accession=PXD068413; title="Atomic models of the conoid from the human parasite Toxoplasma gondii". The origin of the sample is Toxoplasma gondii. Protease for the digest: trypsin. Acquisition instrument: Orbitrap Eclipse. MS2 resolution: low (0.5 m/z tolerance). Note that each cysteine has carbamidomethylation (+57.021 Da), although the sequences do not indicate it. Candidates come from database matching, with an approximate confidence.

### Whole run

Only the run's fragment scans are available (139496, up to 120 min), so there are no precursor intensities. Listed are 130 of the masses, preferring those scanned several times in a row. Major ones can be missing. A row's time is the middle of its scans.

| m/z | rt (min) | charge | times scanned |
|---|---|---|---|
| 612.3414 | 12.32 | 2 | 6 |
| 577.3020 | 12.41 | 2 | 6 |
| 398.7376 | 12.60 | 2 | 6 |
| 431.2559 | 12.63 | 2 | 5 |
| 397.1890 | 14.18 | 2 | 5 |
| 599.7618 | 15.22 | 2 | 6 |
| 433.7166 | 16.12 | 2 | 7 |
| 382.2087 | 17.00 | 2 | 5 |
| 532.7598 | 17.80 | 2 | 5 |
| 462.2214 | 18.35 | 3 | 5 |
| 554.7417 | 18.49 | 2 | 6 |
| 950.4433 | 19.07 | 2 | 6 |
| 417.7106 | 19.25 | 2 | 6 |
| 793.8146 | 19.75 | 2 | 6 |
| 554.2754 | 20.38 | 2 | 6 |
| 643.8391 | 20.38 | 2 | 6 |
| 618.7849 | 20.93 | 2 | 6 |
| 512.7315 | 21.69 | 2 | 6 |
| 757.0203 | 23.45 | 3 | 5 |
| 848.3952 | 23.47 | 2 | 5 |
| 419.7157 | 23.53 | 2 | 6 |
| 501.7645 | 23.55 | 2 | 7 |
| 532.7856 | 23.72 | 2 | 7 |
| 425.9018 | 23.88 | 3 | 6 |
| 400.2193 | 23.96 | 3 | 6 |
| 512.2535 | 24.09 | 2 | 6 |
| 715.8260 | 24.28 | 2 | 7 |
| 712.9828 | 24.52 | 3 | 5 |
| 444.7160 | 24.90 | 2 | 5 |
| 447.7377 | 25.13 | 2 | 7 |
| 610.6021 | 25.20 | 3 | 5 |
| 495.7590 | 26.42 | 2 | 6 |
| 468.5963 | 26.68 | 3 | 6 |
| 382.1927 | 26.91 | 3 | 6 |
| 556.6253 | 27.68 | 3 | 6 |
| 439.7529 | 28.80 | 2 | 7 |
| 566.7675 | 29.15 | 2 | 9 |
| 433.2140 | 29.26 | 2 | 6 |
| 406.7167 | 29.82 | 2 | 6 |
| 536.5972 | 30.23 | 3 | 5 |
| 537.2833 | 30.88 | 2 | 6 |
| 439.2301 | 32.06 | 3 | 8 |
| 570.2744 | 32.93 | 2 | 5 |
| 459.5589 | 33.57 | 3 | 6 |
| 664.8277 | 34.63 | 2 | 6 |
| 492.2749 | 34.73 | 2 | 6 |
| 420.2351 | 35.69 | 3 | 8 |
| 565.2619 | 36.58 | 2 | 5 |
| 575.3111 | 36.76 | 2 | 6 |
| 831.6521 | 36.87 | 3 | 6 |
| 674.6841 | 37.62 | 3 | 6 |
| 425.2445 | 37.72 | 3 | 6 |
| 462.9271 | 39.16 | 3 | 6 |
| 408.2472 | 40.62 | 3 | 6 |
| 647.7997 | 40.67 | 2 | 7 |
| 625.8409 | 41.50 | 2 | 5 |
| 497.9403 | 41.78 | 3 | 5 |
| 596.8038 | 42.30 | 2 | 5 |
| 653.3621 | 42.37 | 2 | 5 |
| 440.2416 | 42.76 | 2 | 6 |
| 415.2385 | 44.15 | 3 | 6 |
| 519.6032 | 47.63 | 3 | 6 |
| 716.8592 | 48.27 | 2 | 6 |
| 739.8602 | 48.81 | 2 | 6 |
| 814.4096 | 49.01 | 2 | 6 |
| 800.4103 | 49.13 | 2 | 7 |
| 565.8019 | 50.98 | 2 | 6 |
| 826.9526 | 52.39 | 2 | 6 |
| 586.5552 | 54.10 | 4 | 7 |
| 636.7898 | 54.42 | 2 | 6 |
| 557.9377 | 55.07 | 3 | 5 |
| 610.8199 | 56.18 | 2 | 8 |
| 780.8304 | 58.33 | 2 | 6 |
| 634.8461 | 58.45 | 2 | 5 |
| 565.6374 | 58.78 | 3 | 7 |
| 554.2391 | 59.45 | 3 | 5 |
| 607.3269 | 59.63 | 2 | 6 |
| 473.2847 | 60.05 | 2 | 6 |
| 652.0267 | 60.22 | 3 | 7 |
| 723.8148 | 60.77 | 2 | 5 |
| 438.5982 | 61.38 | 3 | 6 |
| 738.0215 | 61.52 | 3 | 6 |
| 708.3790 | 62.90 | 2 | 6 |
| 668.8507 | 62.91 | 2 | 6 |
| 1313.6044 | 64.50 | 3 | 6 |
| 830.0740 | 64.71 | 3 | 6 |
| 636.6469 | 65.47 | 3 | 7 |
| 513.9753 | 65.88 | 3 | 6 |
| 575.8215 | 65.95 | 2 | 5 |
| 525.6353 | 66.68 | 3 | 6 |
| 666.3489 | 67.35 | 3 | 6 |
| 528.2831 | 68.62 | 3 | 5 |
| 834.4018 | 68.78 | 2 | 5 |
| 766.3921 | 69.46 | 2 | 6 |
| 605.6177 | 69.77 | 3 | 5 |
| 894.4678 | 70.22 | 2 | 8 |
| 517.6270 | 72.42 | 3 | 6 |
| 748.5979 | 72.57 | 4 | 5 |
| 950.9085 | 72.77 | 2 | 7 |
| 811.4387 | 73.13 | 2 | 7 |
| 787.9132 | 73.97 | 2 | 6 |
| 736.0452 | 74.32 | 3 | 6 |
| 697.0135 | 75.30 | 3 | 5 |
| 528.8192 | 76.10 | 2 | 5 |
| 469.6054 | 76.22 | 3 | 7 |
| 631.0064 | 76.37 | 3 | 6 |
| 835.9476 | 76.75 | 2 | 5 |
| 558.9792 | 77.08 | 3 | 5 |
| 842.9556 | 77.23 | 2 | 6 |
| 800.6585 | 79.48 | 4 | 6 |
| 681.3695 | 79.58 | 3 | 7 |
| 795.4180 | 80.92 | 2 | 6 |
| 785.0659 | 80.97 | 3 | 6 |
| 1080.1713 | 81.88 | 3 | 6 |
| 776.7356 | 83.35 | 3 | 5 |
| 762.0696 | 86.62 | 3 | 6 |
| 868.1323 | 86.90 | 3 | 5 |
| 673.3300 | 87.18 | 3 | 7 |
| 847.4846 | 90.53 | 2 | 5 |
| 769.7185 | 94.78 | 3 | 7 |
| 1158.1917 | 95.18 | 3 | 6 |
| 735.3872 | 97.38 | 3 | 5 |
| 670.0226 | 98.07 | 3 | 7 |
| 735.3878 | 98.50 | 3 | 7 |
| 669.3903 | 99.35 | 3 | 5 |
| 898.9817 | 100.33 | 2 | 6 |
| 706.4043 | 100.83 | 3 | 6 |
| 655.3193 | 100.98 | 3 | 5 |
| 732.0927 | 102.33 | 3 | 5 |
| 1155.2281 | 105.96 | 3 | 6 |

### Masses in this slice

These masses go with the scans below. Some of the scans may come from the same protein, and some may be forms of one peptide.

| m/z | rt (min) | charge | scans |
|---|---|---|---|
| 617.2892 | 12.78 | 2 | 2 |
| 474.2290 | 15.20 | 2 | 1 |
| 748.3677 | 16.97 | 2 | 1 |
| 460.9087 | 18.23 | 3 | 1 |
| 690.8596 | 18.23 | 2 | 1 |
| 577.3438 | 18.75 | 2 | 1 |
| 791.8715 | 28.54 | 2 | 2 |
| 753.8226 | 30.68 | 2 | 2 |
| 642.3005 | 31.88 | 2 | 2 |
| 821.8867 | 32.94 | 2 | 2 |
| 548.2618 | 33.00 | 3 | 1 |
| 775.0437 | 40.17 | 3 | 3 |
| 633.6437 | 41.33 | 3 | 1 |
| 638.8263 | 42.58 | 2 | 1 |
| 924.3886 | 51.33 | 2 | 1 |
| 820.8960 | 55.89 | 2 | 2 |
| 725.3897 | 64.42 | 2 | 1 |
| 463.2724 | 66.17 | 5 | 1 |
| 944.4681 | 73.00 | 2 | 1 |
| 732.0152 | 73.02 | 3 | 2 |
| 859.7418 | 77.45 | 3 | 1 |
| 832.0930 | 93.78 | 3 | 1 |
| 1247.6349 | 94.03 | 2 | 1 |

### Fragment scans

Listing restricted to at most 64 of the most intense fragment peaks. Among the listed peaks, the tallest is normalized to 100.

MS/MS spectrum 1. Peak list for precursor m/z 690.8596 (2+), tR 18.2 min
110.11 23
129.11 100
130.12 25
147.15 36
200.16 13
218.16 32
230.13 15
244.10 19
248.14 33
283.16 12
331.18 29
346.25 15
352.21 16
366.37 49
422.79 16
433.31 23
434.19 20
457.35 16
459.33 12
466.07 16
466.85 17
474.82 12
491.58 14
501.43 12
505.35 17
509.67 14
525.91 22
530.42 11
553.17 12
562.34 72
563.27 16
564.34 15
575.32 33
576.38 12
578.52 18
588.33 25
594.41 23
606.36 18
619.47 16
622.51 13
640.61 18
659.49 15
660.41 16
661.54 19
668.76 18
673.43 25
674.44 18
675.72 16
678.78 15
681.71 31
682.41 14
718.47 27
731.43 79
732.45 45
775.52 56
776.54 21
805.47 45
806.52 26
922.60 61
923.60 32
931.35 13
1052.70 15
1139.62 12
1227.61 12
Match: TGGDKFTVAASGAAK
Assignment confidence: near certain, 99%
Alternative assignments: none found
From: Filamin/ABP280 repeat-containing protein (TGME49_285990, S8GR55)
Ions assigned: y1-H2O+ = 129.11 | y10+ = 922.60 | y9+ = 775.52 | y1+ = 147.15 | y7+ = 575.32 | y2+ = 218.16 | y10+ M+1 = 923.60 | parent-H2O++ = 681.71 | b4+ = 331.18 | b6-H2O+ = 588.33 | y5+ = 433.31 | y11++ = 525.91 | y9+ M+1 = 776.54 | y8+ = 674.44 | y14++ = 640.61 | b6+ = 606.36 | y4+ = 346.25 | y2-H2O+ = 200.16 | b5+ = 459.33 | b10++ = 474.82 | y7+ M+1 = 576.38

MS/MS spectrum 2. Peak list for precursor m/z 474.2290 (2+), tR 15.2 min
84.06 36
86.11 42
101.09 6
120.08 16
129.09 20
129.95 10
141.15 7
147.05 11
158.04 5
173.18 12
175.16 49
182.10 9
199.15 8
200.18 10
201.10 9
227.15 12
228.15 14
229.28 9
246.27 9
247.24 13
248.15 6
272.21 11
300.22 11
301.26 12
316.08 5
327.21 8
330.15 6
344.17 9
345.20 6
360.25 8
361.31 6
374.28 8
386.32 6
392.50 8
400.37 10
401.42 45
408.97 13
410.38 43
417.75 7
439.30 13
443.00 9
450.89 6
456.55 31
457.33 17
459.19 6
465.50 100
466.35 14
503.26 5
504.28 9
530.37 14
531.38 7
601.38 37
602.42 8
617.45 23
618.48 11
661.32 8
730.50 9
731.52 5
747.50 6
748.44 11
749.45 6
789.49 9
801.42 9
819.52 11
Match: no confident match

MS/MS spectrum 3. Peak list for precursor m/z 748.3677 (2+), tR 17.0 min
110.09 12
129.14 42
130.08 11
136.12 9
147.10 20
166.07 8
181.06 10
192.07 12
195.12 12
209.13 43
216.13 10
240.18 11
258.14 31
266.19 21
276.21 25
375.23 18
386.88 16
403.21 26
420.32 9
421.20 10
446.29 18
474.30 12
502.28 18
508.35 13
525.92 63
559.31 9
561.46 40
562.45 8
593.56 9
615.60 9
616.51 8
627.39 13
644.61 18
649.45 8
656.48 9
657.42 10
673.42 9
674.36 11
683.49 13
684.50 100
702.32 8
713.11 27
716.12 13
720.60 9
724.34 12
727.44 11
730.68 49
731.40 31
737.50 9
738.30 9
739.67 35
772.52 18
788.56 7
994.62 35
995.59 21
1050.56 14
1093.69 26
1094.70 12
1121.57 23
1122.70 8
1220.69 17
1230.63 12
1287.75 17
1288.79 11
Match: AHGHVGNVYDAVEK
Assignment confidence: near certain, 99%
Alternative assignments: none found
From: Filamin/ABP280 repeat-containing protein (TGME49_285990, S8GR55)
Ions assigned: b10++ = 525.92 | b2+ = 209.13 | y1-H2O+ = 129.14 | y5+ or b11++ = 561.46 | y9+ = 994.62 | parent-H2O++ = 739.67 | y13++ = 713.11 | y10+ = 1093.69 | b4+ = 403.21 | y2+ = 276.21 | b11+ = 1121.57 | b3+ = 266.19 | y9+ M+1 = 995.59 | y1+ = 147.10 | y3+ or a4+ = 375.23 | b8+ = 772.52 | b5+ = 502.28 | y12++ = 644.61 | y4+ = 446.29 | y12+ = 1287.75 | b12+ = 1220.69 | b8++ = 386.88 | b10+ = 1050.56 | a5+ = 474.30 | y11+ = 1230.63 | y10+ M+1 = 1094.70 | y6+ = 724.34 | H immonium = 110.09 | y12+ M+1 = 1288.79 | b6+ = 559.31 | Y immonium = 136.12 | b7+ = 673.42 | b11+ M+1 = 1122.70

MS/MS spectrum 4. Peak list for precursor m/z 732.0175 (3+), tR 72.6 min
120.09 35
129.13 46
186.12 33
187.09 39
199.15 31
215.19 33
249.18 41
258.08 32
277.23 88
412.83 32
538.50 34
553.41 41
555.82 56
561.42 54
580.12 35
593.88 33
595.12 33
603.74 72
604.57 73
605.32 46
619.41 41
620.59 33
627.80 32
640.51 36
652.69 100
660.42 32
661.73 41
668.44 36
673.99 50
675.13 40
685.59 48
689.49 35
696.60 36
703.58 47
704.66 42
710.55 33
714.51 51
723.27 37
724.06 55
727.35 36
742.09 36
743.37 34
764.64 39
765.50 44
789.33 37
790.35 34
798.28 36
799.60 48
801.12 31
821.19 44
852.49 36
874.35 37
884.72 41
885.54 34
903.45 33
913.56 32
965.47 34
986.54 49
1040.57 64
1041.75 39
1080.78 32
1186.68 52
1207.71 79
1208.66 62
Match: LCDTVNVANPSDSLM[+15.9949]TLAEK
Assignment confidence: likely, 80%
Alternative assignments: none found
From: Filamin/ABP280 repeat-containing protein (TGME49_285990, S8GR55), if the peptide is right
Ions assigned: y11+ = 1207.71 | y11++ = 604.57 | y11+ M+1 = 1208.66 | y10++ = 555.82 | y5+ = 561.42 | y12++ = 661.73 | y17++ = 903.45

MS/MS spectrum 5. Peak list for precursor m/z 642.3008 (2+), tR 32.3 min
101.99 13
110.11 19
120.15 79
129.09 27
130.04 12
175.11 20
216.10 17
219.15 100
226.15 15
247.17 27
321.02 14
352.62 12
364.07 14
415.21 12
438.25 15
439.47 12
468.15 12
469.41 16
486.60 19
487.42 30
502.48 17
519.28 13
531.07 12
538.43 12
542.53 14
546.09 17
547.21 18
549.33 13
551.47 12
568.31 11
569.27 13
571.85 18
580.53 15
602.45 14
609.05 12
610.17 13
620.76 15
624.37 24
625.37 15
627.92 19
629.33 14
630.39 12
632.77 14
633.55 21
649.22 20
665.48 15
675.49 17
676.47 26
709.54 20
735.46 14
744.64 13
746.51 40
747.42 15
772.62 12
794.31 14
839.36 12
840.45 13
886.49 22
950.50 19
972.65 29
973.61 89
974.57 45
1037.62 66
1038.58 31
Match: FVSGM[+15.9949]AEELER
Assignment confidence: near certain, 99%
Alternative assignments: none found
From: Filamin/ABP280 repeat-containing protein (TGME49_285990, S8GR55)
Ions assigned: a2+ = 219.15 | y9+ = 1037.62 | y6+ = 746.51 | y9+ M+1 = 1038.58 | b2+ = 247.17 | parent-H2O++ = 633.55 | y1+ = 175.11 | y8+ = 950.50 | y5+ = 675.49 | y6+ M+1 = 747.42 | y9++ = 519.28 | b5+ = 538.43

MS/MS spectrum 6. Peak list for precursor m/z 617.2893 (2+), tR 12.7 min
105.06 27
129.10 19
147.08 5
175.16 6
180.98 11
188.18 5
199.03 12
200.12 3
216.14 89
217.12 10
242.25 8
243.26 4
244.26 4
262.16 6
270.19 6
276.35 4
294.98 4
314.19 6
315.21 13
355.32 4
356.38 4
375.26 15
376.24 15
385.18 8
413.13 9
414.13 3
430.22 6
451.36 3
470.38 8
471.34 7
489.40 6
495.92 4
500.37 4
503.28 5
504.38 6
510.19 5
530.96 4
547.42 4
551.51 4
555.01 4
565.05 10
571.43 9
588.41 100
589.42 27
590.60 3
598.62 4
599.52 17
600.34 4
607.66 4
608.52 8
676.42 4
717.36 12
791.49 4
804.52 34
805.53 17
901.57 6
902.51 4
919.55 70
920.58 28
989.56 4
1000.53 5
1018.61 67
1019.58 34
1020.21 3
Match: SQVDSEPGSATR
Assignment confidence: near certain, 99%
Alternative assignments: none found
From: Carrier superfamily protein (TGRH88_022340, Q1JSQ1)
Ions assigned: y6+ = 588.41 | b2+ = 216.14 | y9+ = 919.55 | y10+ = 1018.61 | y8+ = 804.52 | y10+ M+1 = 1019.58 | y9+ M+1 = 920.58 | y6+ M+1 = 589.42 | y8+ M+1 = 805.53 | b3+ = 315.21 | y7+ = 717.36 | b2-NH3+ = 199.03 | y11-H2O++ = 565.05 | y6-NH3+ = 571.43 | b4-NH3+ = 413.13 | parent-H2O++ = 608.52 | y9-H2O+ = 901.57 | y1+ = 175.16 | a5+ = 489.40 | b4+ = 430.22 | y10-H2O+ = 1000.53 | a2+ = 188.18 | b5-NH3+ = 500.37 | y2+ = 276.35

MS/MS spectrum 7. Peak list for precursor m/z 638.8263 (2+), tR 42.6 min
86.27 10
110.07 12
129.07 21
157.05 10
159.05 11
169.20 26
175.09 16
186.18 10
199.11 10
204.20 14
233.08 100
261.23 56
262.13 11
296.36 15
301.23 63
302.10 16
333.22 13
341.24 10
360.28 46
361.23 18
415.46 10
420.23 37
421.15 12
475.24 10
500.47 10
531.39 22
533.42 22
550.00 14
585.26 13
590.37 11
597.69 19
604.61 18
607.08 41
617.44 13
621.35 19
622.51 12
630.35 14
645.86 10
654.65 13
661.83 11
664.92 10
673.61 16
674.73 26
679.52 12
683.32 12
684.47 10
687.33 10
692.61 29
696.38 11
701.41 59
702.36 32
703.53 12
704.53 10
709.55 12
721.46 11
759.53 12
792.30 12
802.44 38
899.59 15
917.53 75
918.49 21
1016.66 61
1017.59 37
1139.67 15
Match: M[+15.9949]LVDTPALSEGK
Assignment confidence: near certain, 99%
Alternative assignments: none found
From: Filamin/ABP280 repeat-containing protein (TGME49_285990, S8GR55)
Ions assigned: a2+ = 233.08 | y9+ = 917.53 | y10+ = 1016.66 | y7+ = 701.41 | b2+ = 261.23 | b3+ = 360.28 | y8+ = 802.44 | y10+ M+1 = 1017.59 | y4+ = 420.23 | y7+ M+1 = 702.36 | y5+ = 533.42 | y9+ M+1 = 918.49 | y6+ = 604.61 | y9-H2O+ = 899.59 | y2+ = 204.20 | y3+ = 333.22 | y4+ M+1 = 421.15 | L/I immonium = 86.27 | y2-H2O+ = 186.18 | b4+ = 475.24

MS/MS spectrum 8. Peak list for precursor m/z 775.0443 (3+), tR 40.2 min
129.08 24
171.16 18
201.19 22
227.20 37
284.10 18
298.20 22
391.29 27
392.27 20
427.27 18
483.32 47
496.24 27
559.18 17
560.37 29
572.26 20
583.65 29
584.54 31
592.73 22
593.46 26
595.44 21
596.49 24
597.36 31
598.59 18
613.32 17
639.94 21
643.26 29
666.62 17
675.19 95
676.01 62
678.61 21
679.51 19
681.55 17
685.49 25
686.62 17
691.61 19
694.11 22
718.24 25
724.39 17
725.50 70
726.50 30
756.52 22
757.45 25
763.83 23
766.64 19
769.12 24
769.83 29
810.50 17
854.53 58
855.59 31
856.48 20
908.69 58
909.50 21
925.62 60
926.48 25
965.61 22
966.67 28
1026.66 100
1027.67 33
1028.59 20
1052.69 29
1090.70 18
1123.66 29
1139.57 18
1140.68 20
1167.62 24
Match: QGDAQLKEQADITAEQTGTYR
Assignment confidence: very likely, 90%
Alternative assignments: none found
From: Carrier superfamily protein (TGRH88_022340, Q1JSQ1)
Ions assigned: y9+ = 1026.66 | y18+++ = 675.19 | y6+ = 725.50 | y8+ = 925.62 | y7+ = 854.53 | b5-NH3+ = 483.32 | y9+ M+1 = 1027.67 | y5+ = 597.36 | y7+ M+1 = 855.59 | y6+ M+1 = 726.50 | y4+ = 496.24 | y8+ M+1 = 926.48 | b6-H2O+ = 595.44 | y10+ = 1139.57 | b7-NH3+ = 724.39 | b6+ = 613.32

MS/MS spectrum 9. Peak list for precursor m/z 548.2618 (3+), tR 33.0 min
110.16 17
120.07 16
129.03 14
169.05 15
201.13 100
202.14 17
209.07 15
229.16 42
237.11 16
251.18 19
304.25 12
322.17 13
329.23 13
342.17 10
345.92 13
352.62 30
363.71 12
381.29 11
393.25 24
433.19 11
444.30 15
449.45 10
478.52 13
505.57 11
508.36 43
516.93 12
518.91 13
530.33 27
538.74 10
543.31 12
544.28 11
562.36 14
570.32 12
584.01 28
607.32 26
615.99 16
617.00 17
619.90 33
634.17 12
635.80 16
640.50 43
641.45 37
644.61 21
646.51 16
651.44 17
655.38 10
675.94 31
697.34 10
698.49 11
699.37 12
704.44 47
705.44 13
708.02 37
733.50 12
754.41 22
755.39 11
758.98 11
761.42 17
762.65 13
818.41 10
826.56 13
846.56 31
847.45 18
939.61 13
Match: DLLAHGM[+15.9949]QGPVDAM[+15.9949]R
Assignment confidence: near certain, 99%
Alternative assignments: none found
From: Carrier superfamily protein (TGRH88_022340, Q1JSQ1)
Ions assigned: a2+ = 201.13 | y6+ = 704.44 | y4+ = 508.36 | b2+ = 229.16 | y13++ = 708.02 | y5+ = 607.32 | y3+ = 393.25 | b7+ = 754.41 | H immonium = 110.16 | y7+ = 761.42 | b12-H2O++ = 617.00 | y12++ = 651.44 | y11++ = 615.99 | y6+ M+1 = 705.44 | y9++ or b10++ = 518.91 | y2+ = 322.17 | y7++ = 381.29 | b7+ M+1 = 755.39 | b3+ = 342.17

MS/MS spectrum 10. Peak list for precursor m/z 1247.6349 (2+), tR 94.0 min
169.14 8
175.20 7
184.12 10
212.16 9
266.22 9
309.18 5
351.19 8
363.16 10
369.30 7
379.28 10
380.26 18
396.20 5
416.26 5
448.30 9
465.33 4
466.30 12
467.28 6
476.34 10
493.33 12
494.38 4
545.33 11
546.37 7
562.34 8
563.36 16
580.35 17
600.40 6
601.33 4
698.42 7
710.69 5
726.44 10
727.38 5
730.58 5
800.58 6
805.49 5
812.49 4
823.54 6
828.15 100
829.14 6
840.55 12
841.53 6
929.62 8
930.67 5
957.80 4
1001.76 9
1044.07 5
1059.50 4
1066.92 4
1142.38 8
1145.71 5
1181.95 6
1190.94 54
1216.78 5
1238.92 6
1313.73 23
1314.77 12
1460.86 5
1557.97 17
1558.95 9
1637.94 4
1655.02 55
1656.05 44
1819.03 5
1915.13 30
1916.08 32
Match: NPPALSPYPPFPASEEAEAILQR
Assignment confidence: near certain, 99%
Alternative assignments: none found
From: Filamin/ABP280 repeat-containing protein (TGME49_285990, S8GR55)
Ions assigned: y15++ = 828.15 | y15+ = 1655.02 | y22++ = 1190.94 | y15+ M+1 = 1656.05 | y17+ M+1 = 1916.08 | y17+ = 1915.13 | y12+ = 1313.73 | b4+ = 380.26 | b6+ = 580.35 | y14+ = 1557.97 | b6-NH3+ = 563.36 | b5+ = 493.33 | b8+ = 840.55 | y12+ M+1 = 1314.77 | b4-NH3+ = 363.16 | b5-NH3+ = 476.34 | a2+ = 184.12 | y14+ M+1 = 1558.95 | b2+ = 212.16 | y18++ = 1001.76 | y21++ = 1142.38 | y8+ = 929.62 | b6-H2O+ = 562.34 | y1+ = 175.20 | parent-H2O++ = 1238.92 | y5+ = 600.40 | y7+ = 800.58 | b8+ M+1 = 841.53 | b8-NH3+ = 823.54 | y3+ = 416.26 | y8+ M+1 = 930.67 | b3+ = 309.18 | y10+ = 1145.71 | y11+ = 1216.78 | y13+ = 1460.86 | b5+ M+1 = 494.38 | a8+ = 812.49 | y15-NH3+ = 1637.94 | a5+ = 465.33

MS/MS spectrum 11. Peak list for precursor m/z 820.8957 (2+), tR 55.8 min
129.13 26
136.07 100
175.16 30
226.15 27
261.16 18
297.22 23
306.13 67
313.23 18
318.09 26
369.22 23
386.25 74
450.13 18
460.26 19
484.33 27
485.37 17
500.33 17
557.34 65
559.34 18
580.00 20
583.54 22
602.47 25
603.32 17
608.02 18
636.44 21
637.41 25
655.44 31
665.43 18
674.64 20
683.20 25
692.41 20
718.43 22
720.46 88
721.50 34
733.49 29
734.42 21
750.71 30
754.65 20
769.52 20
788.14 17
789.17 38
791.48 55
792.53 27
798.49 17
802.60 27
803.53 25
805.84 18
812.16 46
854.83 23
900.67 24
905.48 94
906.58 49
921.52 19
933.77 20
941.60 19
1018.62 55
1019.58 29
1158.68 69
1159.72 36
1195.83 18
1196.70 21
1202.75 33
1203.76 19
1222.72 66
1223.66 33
Match: AAYLGM[+15.9949]LNAYGNPGGR
Assignment confidence: near certain, 99%
Alternative assignments: none found
From: Filamin/ABP280 repeat-containing protein (TGME49_285990, S8GR55)
Ions assigned: Y immonium = 136.07 | y9+ = 905.48 | y7+ = 720.46 | y4+ = 386.25 | b3+ = 306.13 | y12+ = 1222.72 | y6+ = 557.34 | y8+ = 791.48 | y10+ = 1018.62 | y9+ M+1 = 906.58 | parent-H2O++ = 812.16 | y7+ M+1 = 721.50 | y12+ M+1 = 1223.66 | y1+ = 175.16 | y10+ M+1 = 1019.58 | y8+ M+1 = 792.53 | y4-NH3+ = 369.22 | b7-H2O+ = 718.43 | y11++ = 583.54 | b9+ = 921.52 | y5+ = 500.33

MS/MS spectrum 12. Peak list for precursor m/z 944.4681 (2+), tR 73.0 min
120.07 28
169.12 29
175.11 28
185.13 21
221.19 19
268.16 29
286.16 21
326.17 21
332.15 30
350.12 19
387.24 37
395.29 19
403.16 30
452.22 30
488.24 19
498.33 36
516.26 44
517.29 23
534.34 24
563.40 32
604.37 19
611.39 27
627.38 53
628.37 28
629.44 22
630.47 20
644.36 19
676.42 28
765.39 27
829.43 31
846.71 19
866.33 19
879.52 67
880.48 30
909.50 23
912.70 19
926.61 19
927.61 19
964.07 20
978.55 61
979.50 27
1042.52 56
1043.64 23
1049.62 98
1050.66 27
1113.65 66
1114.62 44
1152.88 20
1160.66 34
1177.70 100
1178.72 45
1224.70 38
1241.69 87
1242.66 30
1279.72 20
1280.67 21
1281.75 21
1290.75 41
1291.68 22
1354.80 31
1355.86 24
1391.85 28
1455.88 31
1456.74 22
Match: LATFTIQAVNSDGTFM[+15.9949]R
Assignment confidence: near certain, 99%
Alternative assignments: none found
From: Filamin/ABP280 repeat-containing protein (TGME49_285990, S8GR55)
Ions assigned: y11+ = 1241.69 | y10+ = 1113.65 | y9+ = 1042.52 | y5+ = 627.38 | y10+ M+1 = 1114.62 | y12+ = 1354.80 | y7+ = 829.43 | y13+ = 1455.88 | y11+ M+1 = 1242.66 | F immonium = 120.07 | y1+ = 175.11 | a14+ = 1391.85 | y5+ M+1 = 628.37 | b5+ = 534.34 | y12+ M+1 = 1355.86 | y9+ M+1 = 1043.64 | y13+ M+1 = 1456.74 | b3+ = 286.16 | b2+ = 185.13 | b9-H2O+ = 927.61 | b8+ = 846.71

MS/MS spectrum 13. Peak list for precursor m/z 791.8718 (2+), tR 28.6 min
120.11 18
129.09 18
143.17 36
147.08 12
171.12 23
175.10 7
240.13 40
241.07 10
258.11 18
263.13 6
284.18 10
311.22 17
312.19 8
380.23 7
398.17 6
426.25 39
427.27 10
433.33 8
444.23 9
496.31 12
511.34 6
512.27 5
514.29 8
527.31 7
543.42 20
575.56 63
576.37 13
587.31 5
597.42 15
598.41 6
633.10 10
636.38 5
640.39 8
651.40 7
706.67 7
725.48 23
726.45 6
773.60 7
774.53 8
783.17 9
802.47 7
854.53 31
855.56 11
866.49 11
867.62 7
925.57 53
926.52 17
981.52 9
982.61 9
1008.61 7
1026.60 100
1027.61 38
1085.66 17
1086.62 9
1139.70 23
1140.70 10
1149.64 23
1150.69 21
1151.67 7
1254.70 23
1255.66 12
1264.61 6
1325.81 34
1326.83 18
Compared with scan 8, this peptide measures about 740.38 Da lighter. The peaks in common include scan 8's y4+, y5+, y6+, y7+, y8+, y9+ and y10+.
Match: EQADITAEQTGTYR
Assignment confidence: near certain, 99%
Alternative assignments: none found
From: Carrier superfamily protein (TGRH88_022340, Q1JSQ1)
Ions assigned: y9+ = 1026.60 | y8+ = 925.57 | b2-H2O+ = 240.13 | b4-H2O+ = 426.25 | y9+ M+1 = 1027.61 | y12+ = 1325.81 | y7+ = 854.53 | y6+ = 725.48 | y10+ = 1139.70 | y11+ = 1254.70 | b2+ = 258.11 | y12+ M+1 = 1326.83 | b3-H2O+ = 311.22 | y8+ M+1 = 926.52 | y5+ = 597.42 | y4+ = 496.31 | y11+ M+1 = 1255.66 | y7+ M+1 = 855.56 | y10+ M+1 = 1140.70 | b4+ = 444.23 | parent-H2O++ = 783.17 | b6-H2O+ = 640.39 | y9-H2O+ = 1008.61 | y1+ = 175.10 | y6+ M+1 = 726.45 | y5+ M+1 = 598.41

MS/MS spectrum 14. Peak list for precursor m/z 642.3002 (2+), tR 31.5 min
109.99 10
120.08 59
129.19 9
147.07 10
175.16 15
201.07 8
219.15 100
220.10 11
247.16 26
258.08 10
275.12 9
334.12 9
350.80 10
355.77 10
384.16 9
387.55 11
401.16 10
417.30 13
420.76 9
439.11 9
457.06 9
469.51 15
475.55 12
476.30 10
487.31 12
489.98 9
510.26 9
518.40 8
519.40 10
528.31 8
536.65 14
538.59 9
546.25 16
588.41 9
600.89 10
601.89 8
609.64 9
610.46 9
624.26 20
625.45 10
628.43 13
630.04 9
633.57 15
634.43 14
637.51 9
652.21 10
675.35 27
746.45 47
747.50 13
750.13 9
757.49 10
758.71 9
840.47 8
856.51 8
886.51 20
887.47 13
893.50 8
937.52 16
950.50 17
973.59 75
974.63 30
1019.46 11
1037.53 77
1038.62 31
Same precursor as scan 5. The peaks in common include that scan's b2+, y1+, y5+, y6+, y8+, y9+ and y9++.
Match: FVSGM[+15.9949]AEELER
Assignment confidence: near certain, 99%
Alternative assignments: none found
From: Filamin/ABP280 repeat-containing protein (TGME49_285990, S8GR55)
Ions assigned: a2+ = 219.15 | y9+ = 1037.53 | y6+ = 746.45 | y9+ M+1 = 1038.62 | y5+ = 675.35 | b2+ = 247.16 | y8+ = 950.50 | y4+ = 546.25 | y1+ = 175.16 | parent-H2O++ = 633.57 | y6+ M+1 = 747.50 | y3+ = 417.30 | y9-H2O+ = 1019.46 | y9++ = 519.40 | a5+ or y9-H2O++ = 510.26 | b3+ = 334.12 | y4-H2O+ = 528.31 | y7+ = 893.50

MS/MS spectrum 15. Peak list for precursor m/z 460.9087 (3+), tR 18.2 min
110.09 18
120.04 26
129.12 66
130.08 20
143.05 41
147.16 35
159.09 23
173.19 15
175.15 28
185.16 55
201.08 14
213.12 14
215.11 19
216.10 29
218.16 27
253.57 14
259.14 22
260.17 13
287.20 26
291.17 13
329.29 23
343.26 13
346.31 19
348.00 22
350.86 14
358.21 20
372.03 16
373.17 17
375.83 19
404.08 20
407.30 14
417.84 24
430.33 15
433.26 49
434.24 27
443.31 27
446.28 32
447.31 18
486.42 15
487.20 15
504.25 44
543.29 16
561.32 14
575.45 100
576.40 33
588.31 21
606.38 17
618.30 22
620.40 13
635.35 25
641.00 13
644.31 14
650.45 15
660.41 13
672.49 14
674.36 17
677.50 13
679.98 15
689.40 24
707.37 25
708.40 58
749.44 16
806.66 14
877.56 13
The same neutral mass as scan 1, at another charge and at about the same time. Recurring here: that scan's b6+, y1+, y2+, y4+, y5+, y7+ and y8+.
Match: TGGDKFTVAASGAAK
Assignment confidence: near certain, 99%
Alternative assignments: none found
From: Filamin/ABP280 repeat-containing protein (TGME49_285990, S8GR55)
Ions assigned: y7+ = 575.45 | y1-H2O+ = 129.12 | y5+ = 433.26 | y6+ = 504.25 | y1+ = 147.16 | y7+ M+1 = 576.40 | b3+ = 216.10 | y2+ = 218.16 | F immonium = 120.04 | b7+ = 707.37 | b2+ = 159.09 | b14++ = 618.30 | b6-H2O+ = 588.31 | y4+ = 346.31 | b6+ = 606.38 | y8+ = 674.36

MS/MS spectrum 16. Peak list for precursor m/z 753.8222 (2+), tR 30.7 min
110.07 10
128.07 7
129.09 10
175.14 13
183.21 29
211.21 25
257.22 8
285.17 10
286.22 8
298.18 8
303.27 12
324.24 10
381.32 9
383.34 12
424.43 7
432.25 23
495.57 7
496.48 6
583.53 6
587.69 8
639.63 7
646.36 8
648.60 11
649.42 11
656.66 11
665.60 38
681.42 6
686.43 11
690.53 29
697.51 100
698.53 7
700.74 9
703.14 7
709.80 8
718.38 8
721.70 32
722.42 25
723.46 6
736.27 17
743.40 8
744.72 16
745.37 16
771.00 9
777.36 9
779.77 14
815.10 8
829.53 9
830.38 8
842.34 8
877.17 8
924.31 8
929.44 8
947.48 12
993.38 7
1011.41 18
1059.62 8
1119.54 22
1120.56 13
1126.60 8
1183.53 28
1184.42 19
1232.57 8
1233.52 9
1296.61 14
Match: LPLGDSM[+15.9949]DDDEGAR
Assignment confidence: near certain, 99%
Alternative assignments: none found
From: Filamin/ABP280 repeat-containing protein (TGME49_285990, S8GR55)
Ions assigned: y13++ = 697.51 | a2+ = 183.21 | y11+ = 1183.53 | b2+ = 211.21 | y4+ = 432.25 | y11+ M+1 = 1184.42 | y9+ = 1011.41 | parent-H2O++ = 744.72 | y12+ = 1296.61 | y1+ = 175.14 | y3+ = 303.27 | b3+ = 324.24 | y3-H2O+ = 285.17 | b4+ = 381.32 | a12+ = 1233.52 | y7+ = 777.36 | y10+ = 1126.60 | y8+ = 924.31 | y9-H2O+ = 993.38

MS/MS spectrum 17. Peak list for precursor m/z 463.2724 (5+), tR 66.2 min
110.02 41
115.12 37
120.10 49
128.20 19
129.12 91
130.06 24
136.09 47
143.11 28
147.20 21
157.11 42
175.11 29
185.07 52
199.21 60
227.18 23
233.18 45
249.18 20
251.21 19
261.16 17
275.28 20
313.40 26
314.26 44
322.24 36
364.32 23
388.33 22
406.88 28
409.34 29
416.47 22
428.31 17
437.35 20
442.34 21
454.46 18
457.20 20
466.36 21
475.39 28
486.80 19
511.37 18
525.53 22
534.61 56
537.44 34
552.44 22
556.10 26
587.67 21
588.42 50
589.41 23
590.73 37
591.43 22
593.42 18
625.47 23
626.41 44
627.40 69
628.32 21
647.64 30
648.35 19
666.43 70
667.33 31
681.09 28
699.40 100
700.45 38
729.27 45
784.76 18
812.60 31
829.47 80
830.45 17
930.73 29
Match: AALKENTQYILHLTQLSLKK
Assignment confidence: near certain, 99%
Alternative assignments: none found
From: Filamin/ABP280 repeat-containing protein (TGME49_285990, S8GR55)
Ions assigned: y1-H2O+ = 129.12 | b6+ = 627.40 | y9++ = 534.61 | y5+ = 588.42 | Y immonium = 136.09 | y12++ = 729.27 | b6++ = 314.26 | H immonium = 110.02 | y10++ = 590.73 | a2+ = 115.12 | y11++ = 647.64 | y7++ = 409.34 | y8+ = 930.73 | b2+ = 143.11 | y4+ = 475.39 | y5+ M+1 = 589.41 | y3+ = 388.33 | b6+ M+1 = 628.32 | y1+ = 147.20 | y2+ = 275.28

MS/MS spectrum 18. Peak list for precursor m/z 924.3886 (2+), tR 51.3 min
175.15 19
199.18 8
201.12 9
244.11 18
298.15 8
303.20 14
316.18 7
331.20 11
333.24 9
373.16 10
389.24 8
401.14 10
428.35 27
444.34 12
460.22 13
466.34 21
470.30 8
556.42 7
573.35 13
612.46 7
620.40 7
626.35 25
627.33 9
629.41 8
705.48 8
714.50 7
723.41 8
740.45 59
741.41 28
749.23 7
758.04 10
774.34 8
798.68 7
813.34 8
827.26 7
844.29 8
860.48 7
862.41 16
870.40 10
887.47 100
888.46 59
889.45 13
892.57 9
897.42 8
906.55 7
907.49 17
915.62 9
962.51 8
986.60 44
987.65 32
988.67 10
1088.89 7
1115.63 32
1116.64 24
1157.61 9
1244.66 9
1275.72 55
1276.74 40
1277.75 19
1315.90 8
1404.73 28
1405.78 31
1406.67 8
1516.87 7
Match: LSDQECEVFNCYQR
Assignment confidence: near certain, 99%
Alternative assignments: none found
From: MAPEG family protein (TGME49_240560, A0A125YW32)
Ions assigned: y6+ = 887.47 | y5+ = 740.45 | y6+ M+1 = 888.46 | y9+ = 1275.72 | y7+ = 986.60 | y9+ M+1 = 1276.74 | y7+ M+1 = 987.65 | y8+ = 1115.63 | y5+ M+1 = 741.41 | y10+ = 1404.73 | y4+ = 626.35 | y8+ M+1 = 1116.64 | y3+ = 466.34 | y1+ = 175.15 | b7+ = 862.41 | y2+ = 303.20 | b5+ = 573.35 | b4+ = 444.34 | y11-H2O++ = 758.04 | y6-NH3+ = 870.40 | y4+ M+1 = 627.33 | b2+ = 201.12 | parent-H2O++ = 915.62 | y9-H2O++ = 629.41 | b3-H2O+ = 298.15 | b7-H2O+ = 844.29 | y5-NH3+ = 723.41 | b5-NH3+ = 556.42 | b3+ = 316.18

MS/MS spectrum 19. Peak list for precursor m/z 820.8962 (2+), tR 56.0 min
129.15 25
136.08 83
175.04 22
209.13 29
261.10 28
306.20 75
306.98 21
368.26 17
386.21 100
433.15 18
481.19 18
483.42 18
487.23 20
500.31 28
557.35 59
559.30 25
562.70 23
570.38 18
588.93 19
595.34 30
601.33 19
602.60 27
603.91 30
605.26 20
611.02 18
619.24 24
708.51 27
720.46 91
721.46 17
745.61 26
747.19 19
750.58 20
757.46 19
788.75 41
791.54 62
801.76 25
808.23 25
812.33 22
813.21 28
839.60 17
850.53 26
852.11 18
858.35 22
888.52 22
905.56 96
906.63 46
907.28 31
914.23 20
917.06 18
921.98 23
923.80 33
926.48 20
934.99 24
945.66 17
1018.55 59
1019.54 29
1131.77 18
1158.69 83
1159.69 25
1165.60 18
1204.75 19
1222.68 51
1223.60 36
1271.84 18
The same precursor as scan 11 and at about the same time. The peaks in common include that scan's y4+, y5+, y6+, y7+, y8+, y9+, y10+ and y12+.
Match: AAYLGM[+15.9949]LNAYGNPGGR
Assignment confidence: near certain, 99%
Alternative assignments: none found
From: Filamin/ABP280 repeat-containing protein (TGME49_285990, S8GR55)
Ions assigned: y4+ = 386.21 | y9+ = 905.56 | y7+ = 720.46 | Y immonium = 136.08 | b3+ = 306.20 | y8+ = 791.54 | y6+ = 557.35 | y10+ = 1018.55 | y12+ = 1222.68 | y9+ M+1 = 906.63 | y12+ M+1 = 1223.60 | a6+ = 595.34 | y10+ M+1 = 1019.54 | y5+ = 500.31 | a7+ = 708.51 | b8+ = 850.53 | y9-NH3+ = 888.52 | y1+ = 175.04 | b6-H2O+ = 605.26 | y11+ = 1165.60 | y7+ M+1 = 721.46 | y4-H2O+ = 368.26

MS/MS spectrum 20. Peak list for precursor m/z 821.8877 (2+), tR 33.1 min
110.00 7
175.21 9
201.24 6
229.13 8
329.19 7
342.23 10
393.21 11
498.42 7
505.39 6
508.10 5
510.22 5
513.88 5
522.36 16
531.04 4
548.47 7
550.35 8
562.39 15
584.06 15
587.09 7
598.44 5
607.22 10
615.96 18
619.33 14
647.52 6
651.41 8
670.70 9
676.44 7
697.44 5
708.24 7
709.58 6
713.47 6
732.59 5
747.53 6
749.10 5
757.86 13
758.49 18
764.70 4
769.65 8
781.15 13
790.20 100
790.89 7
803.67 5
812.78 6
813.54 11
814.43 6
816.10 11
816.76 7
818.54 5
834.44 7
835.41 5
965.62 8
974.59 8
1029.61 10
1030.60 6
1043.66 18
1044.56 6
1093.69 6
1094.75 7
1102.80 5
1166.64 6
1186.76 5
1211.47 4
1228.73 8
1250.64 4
The same neutral mass as scan 9, in a different charge state and at about the same time. Shared peaks include that scan's b2+, b3+, y3+, y4+, y11++ and y12++.
Match: DLLAHGM[+15.9949]QGPVDAM[+15.9949]R
Assignment confidence: near certain, 99%
Alternative assignments: none found
From: Carrier superfamily protein (TGRH88_022340, Q1JSQ1)
Ions assigned: y11++ = 615.96 | a5+ = 522.36 | y3+ = 393.21 | b3+ = 342.23 | y5+ or b6+ = 607.22 | y1+ = 175.21 | b5+ = 550.35 | b2+ = 229.13 | y12++ = 651.41 | H immonium = 110.00 | a2+ = 201.24 | y4+ = 508.10 | b12+ = 1250.64

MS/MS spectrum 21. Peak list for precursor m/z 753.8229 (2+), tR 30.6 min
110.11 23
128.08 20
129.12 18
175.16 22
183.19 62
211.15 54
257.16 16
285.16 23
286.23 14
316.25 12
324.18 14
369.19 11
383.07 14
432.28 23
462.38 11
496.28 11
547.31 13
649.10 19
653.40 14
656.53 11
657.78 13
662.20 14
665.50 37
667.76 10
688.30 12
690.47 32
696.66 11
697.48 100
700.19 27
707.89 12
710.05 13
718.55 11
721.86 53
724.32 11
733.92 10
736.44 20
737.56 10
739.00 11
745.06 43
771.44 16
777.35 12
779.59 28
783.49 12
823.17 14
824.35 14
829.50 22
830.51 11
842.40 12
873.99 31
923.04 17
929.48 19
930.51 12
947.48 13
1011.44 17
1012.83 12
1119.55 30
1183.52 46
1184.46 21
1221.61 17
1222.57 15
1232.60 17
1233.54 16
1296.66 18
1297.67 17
Same precursor as scan 16 and at about the same time. Recurring here: scan 16's b3+, y1+, y4+, y7+, y9+, y11+, y12+ and y13++.
Match: LPLGDSM[+15.9949]DDDEGAR
Assignment confidence: near certain, 99%
Alternative assignments: none found
From: Filamin/ABP280 repeat-containing protein (TGME49_285990, S8GR55)
Ions assigned: y13++ = 697.48 | a2+ = 183.19 | b2+ = 211.15 | y11+ = 1183.52 | parent-H2O++ = 745.06 | y3-H2O+ = 285.16 | y4+ = 432.28 | y1+ = 175.16 | y11+ M+1 = 1184.46 | y12++ = 649.10 | y12+ = 1296.66 | y9+ = 1011.44 | y12+ M+1 = 1297.67 | y6+ = 662.20 | b3+ = 324.18 | y5+ = 547.31 | y7+ = 777.35 | b5+ = 496.28

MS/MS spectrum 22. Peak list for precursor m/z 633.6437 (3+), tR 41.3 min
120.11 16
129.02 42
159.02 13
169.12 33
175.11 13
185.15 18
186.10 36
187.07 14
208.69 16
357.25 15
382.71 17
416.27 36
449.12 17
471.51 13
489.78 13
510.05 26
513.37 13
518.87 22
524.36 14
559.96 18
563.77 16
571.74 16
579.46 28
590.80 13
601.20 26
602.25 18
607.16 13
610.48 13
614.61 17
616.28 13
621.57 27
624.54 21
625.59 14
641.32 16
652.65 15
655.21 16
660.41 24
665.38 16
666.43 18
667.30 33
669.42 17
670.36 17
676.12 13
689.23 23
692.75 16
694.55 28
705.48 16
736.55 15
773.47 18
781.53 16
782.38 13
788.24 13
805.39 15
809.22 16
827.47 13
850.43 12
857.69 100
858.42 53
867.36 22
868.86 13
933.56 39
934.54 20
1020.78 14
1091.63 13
Match: GQPSGPFHASPASVYPSGR
Assignment confidence: near certain, 99%
Alternative assignments: none found
From: RNA recognition motif-containing protein (TGME49_270880, S8F1H5)
Ions assigned: y17++ = 857.69 | y9+ = 933.56 | y4+ = 416.27 | b2+ = 186.10 | b2-NH3+ = 169.12 | y5+ = 579.46 | y6-H2O+ = 660.41 | y9+ M+1 = 934.54 | F immonium = 120.11 | y16++ = 809.22 | y4++ = 208.69 | b6+ = 524.36 | y1+ = 175.11 | y11+ = 1091.63

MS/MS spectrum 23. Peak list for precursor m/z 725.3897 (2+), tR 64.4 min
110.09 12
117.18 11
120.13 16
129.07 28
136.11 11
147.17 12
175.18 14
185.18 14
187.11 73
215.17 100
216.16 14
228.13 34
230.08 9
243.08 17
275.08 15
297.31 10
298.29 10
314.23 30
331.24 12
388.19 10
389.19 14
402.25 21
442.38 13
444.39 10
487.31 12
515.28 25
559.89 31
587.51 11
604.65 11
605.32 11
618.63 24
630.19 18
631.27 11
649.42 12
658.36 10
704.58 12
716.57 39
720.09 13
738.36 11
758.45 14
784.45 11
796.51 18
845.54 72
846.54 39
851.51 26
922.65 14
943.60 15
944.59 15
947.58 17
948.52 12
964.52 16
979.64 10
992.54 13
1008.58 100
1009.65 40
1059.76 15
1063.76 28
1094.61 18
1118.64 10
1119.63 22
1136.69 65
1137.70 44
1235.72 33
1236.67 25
Match: TLVQYSQDILNR
Assignment confidence: near certain, 99%
Alternative assignments: none found
From: Filamin/ABP280 repeat-containing protein (TGME49_285990, S8GR55)
Ions assigned: b2+ = 215.17 | y8+ = 1008.58 | a2+ = 187.11 | y7+ = 845.54 | y9+ = 1136.69 | y9+ M+1 = 1137.70 | y8+ M+1 = 1009.65 | parent-H2O++ = 716.57 | y7+ M+1 = 846.54 | y10+ = 1235.72 | b3+ = 314.23 | y10+ M+1 = 1236.67 | y4+ = 515.28 | y10++ = 618.63 | y9-NH3+ = 1119.63 | y3+ = 402.25 | y5+ = 630.19 | y1+ = 175.18 | y6+ = 758.45 | b4+ = 442.38 | Y immonium = 136.11 | b5+ = 605.32 | y9-H2O+ = 1118.64

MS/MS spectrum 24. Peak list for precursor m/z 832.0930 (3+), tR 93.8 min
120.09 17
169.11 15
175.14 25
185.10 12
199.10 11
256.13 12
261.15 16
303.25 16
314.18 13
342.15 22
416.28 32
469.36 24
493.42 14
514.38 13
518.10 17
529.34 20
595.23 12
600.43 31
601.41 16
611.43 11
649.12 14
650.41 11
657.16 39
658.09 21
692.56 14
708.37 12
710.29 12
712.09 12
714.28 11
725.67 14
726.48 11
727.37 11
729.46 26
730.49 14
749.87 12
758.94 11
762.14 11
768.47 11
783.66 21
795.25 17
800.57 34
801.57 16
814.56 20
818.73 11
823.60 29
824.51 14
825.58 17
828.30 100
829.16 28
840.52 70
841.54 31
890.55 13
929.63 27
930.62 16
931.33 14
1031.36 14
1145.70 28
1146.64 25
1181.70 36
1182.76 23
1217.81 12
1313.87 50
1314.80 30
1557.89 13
The same neutral mass as scan 10, at another charge and at about the same time. The peaks in common include that scan's y3+, y5+, y7+, y8+, y10+, y12+, y14+ and y15++.
Match: NPPALSPYPPFPASEEAEAILQR
Assignment confidence: near certain, 99%
Alternative assignments: none found
From: Filamin/ABP280 repeat-containing protein (TGME49_285990, S8GR55)
Ions assigned: y15++ = 828.30 | b8+ = 840.52 | y12+ = 1313.87 | y12++ = 657.16 | b11+ = 1181.70 | y7+ = 800.57 | y3+ = 416.28 | y5+ = 600.43 | b8+ M+1 = 841.54 | y12+ M+1 = 1314.80 | y10+ = 1145.70 | y8+ = 929.63 | y6+ = 729.46 | y10+ M+1 = 1146.64 | y1+ = 175.14 | b9++ = 469.36 | b11+ M+1 = 1182.76 | b15++ = 783.66 | y4+ = 529.34 | F immonium = 120.09 | y2+ = 303.25 | y5+ M+1 = 601.41 | y8+ M+1 = 930.62 | y7+ M+1 = 801.57 | b5+ = 493.42 | y6+ M+1 = 730.49 | y14+ = 1557.89

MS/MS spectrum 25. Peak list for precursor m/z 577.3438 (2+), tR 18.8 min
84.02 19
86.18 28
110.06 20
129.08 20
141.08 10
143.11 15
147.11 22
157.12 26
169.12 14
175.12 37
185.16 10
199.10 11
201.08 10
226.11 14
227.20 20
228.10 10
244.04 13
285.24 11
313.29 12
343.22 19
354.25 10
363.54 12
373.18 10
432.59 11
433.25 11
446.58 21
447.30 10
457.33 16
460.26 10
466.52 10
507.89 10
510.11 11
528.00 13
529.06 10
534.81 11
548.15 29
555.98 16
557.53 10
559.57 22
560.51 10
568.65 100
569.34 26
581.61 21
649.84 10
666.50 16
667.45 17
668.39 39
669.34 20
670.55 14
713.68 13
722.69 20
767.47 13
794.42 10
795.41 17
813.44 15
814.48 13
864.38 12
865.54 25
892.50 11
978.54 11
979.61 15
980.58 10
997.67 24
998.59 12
Match: RPVILSAGAGGR
Assignment confidence: near certain, 98%
Alternative assignments: none found
From: RNA recognition motif-containing protein (TGME49_270880, S8F1H5)
Ions assigned: parent-H2O++ = 568.65 | y1+ = 175.12 | L/I immonium = 86.18 | y1-H2O+ = 157.12 | b9+ = 865.54 | y11+ = 997.67 | a1+ = 129.08 | y4-NH3+ = 343.22 | b6+ = 666.50 | b11+ = 979.61 | a2+ = 226.11 | y11+ M+1 = 998.59 | b11+ M+1 = 980.58 | b8+ = 794.42 | b4+ = 466.52

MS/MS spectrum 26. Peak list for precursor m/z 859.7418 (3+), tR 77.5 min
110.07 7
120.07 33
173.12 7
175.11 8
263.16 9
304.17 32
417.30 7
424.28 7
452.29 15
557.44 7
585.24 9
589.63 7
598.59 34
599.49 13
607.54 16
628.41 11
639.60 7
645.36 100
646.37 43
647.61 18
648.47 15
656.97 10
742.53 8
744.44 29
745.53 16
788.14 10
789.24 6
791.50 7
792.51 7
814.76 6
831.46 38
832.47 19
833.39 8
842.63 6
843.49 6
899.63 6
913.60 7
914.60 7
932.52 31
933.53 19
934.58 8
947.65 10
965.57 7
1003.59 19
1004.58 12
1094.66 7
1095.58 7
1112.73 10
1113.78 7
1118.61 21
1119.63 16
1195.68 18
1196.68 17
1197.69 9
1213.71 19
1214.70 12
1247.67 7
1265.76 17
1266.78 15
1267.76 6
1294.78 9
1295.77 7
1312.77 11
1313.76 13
Match: SNLHPLESSFTVFDATSVPEDER
Assignment confidence: near certain, 99%
Alternative assignments: none found
From: Filamin/ABP280 repeat-containing protein (TGME49_285990, S8GR55)
Ions assigned: y5+ = 645.36 | y5+ M+1 = 646.37 | y7+ = 831.46 | b11-H2O++ = 598.59 | F immonium = 120.07 | y2+ = 304.17 | y8+ = 932.52 | y6+ = 744.44 | y10+ = 1118.61 | y8+ M+1 = 933.53 | y7+ M+1 = 832.47 | b11+ = 1213.71 | y9+ = 1003.59 | b11-H2O+ = 1195.68 | b11-H2O+ M+1 = 1196.68 | y11+ = 1265.76 | b11++ = 607.54 | y6+ M+1 = 745.53 | y10+ M+1 = 1119.63 | b4+ = 452.29 | y11+ M+1 = 1266.78 | y9+ M+1 = 1004.58 | b11+ M+1 = 1214.70 | y5-NH3+ = 628.41 | b12+ = 1312.77 | b14++ = 788.14 | b10+ = 1112.73 | b12++ = 656.97 | b12-H2O+ = 1294.78 | y1+ = 175.11 | b10+ M+1 = 1113.78 | b12-H2O+ M+1 = 1295.77 | b7+ = 791.50 | b10-H2O+ = 1094.66 | H immonium = 110.07 | b9+ = 965.57 | a4+ = 424.28 | y11-H2O+ = 1247.67

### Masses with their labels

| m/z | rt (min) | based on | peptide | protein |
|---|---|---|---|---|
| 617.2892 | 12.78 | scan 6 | SQVDSEPGSATR | Carrier superfamily protein (Q1JSQ1) |
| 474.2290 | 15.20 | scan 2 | not assigned | - |
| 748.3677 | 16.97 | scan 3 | AHGHVGNVYDAVEK | Filamin/ABP280 repeat-containing protein (S8GR55) |
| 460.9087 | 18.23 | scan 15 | TGGDKFTVAASGAAK | Filamin/ABP280 repeat-containing protein (S8GR55) |
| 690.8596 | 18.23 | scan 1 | TGGDKFTVAASGAAK | Filamin/ABP280 repeat-containing protein (S8GR55) |
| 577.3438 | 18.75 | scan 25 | RPVILSAGAGGR | RNA recognition motif-containing protein (S8F1H5) |
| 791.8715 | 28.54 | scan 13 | EQADITAEQTGTYR | Carrier superfamily protein (Q1JSQ1) |
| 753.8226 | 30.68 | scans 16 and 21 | LPLGDSM[+15.9949]DDDEGAR | Filamin/ABP280 repeat-containing protein (S8GR55) |
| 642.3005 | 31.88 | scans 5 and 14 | FVSGM[+15.9949]AEELER | Filamin/ABP280 repeat-containing protein (S8GR55) |
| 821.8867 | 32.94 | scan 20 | DLLAHGM[+15.9949]QGPVDAM[+15.9949]R | Carrier superfamily protein (Q1JSQ1) |
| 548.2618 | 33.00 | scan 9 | DLLAHGM[+15.9949]QGPVDAM[+15.9949]R | Carrier superfamily protein (Q1JSQ1) |
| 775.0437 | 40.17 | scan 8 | QGDAQLKEQADITAEQTGTYR | Carrier superfamily protein (Q1JSQ1) |
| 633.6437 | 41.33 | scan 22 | GQPSGPFHASPASVYPSGR | RNA recognition motif-containing protein (S8F1H5) |
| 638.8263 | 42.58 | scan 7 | M[+15.9949]LVDTPALSEGK | Filamin/ABP280 repeat-containing protein (S8GR55) |
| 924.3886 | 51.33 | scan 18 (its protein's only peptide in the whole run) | LSDQECEVFNCYQR | MAPEG family protein (A0A125YW32) (rests on one peptide) |
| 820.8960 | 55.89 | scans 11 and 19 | AAYLGM[+15.9949]LNAYGNPGGR | Filamin/ABP280 repeat-containing protein (S8GR55) |
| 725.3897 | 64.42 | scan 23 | TLVQYSQDILNR | Filamin/ABP280 repeat-containing protein (S8GR55) |
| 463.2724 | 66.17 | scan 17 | AALKENTQYILHLTQLSLKK | Filamin/ABP280 repeat-containing protein (S8GR55) |
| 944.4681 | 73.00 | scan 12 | LATFTIQAVNSDGTFM[+15.9949]R | Filamin/ABP280 repeat-containing protein (S8GR55) |
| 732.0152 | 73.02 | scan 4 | LCDTVNVANPSDSLM[+15.9949]TLAEK (uncertain) | Filamin/ABP280 repeat-containing protein (S8GR55), if the peptide is right |
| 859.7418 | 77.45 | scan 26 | SNLHPLESSFTVFDATSVPEDER | Filamin/ABP280 repeat-containing protein (S8GR55) |
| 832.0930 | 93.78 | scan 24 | NPPALSPYPPFPASEEAEAILQR | Filamin/ABP280 repeat-containing protein (S8GR55) |
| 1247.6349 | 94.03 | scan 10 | NPPALSPYPPFPASEEAEAILQR | Filamin/ABP280 repeat-containing protein (S8GR55) |

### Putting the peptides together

- Scans 1, 3, 5, 7, 10, 11, 12, 14, 15, 16, 17, 19, 21, 23, 24 and 26: 11 peptides of Filamin/ABP280 repeat-containing protein (TGME49_285990, S8GR55). These scans cover residues 263-276, 295-317, 429-444, 500-516, 667-681, 770-792, 815-826, 839-852, 938-948, 958-977 and 1007-1018 of its 1192 residues. Scan 4 may belong here too.
- Scans 6, 8, 9, 13 and 20: 4 peptides of Carrier superfamily protein (TGRH88_022340, Q1JSQ1). These scans cover residues 498-512, 529-549 and 597-608 of its 670 residues.
- Scans 22 and 25: 2 peptides of RNA recognition motif-containing protein (TGME49_270880, S8F1H5). These scans cover residues 584-602 and 640-651 of its 1374 residues.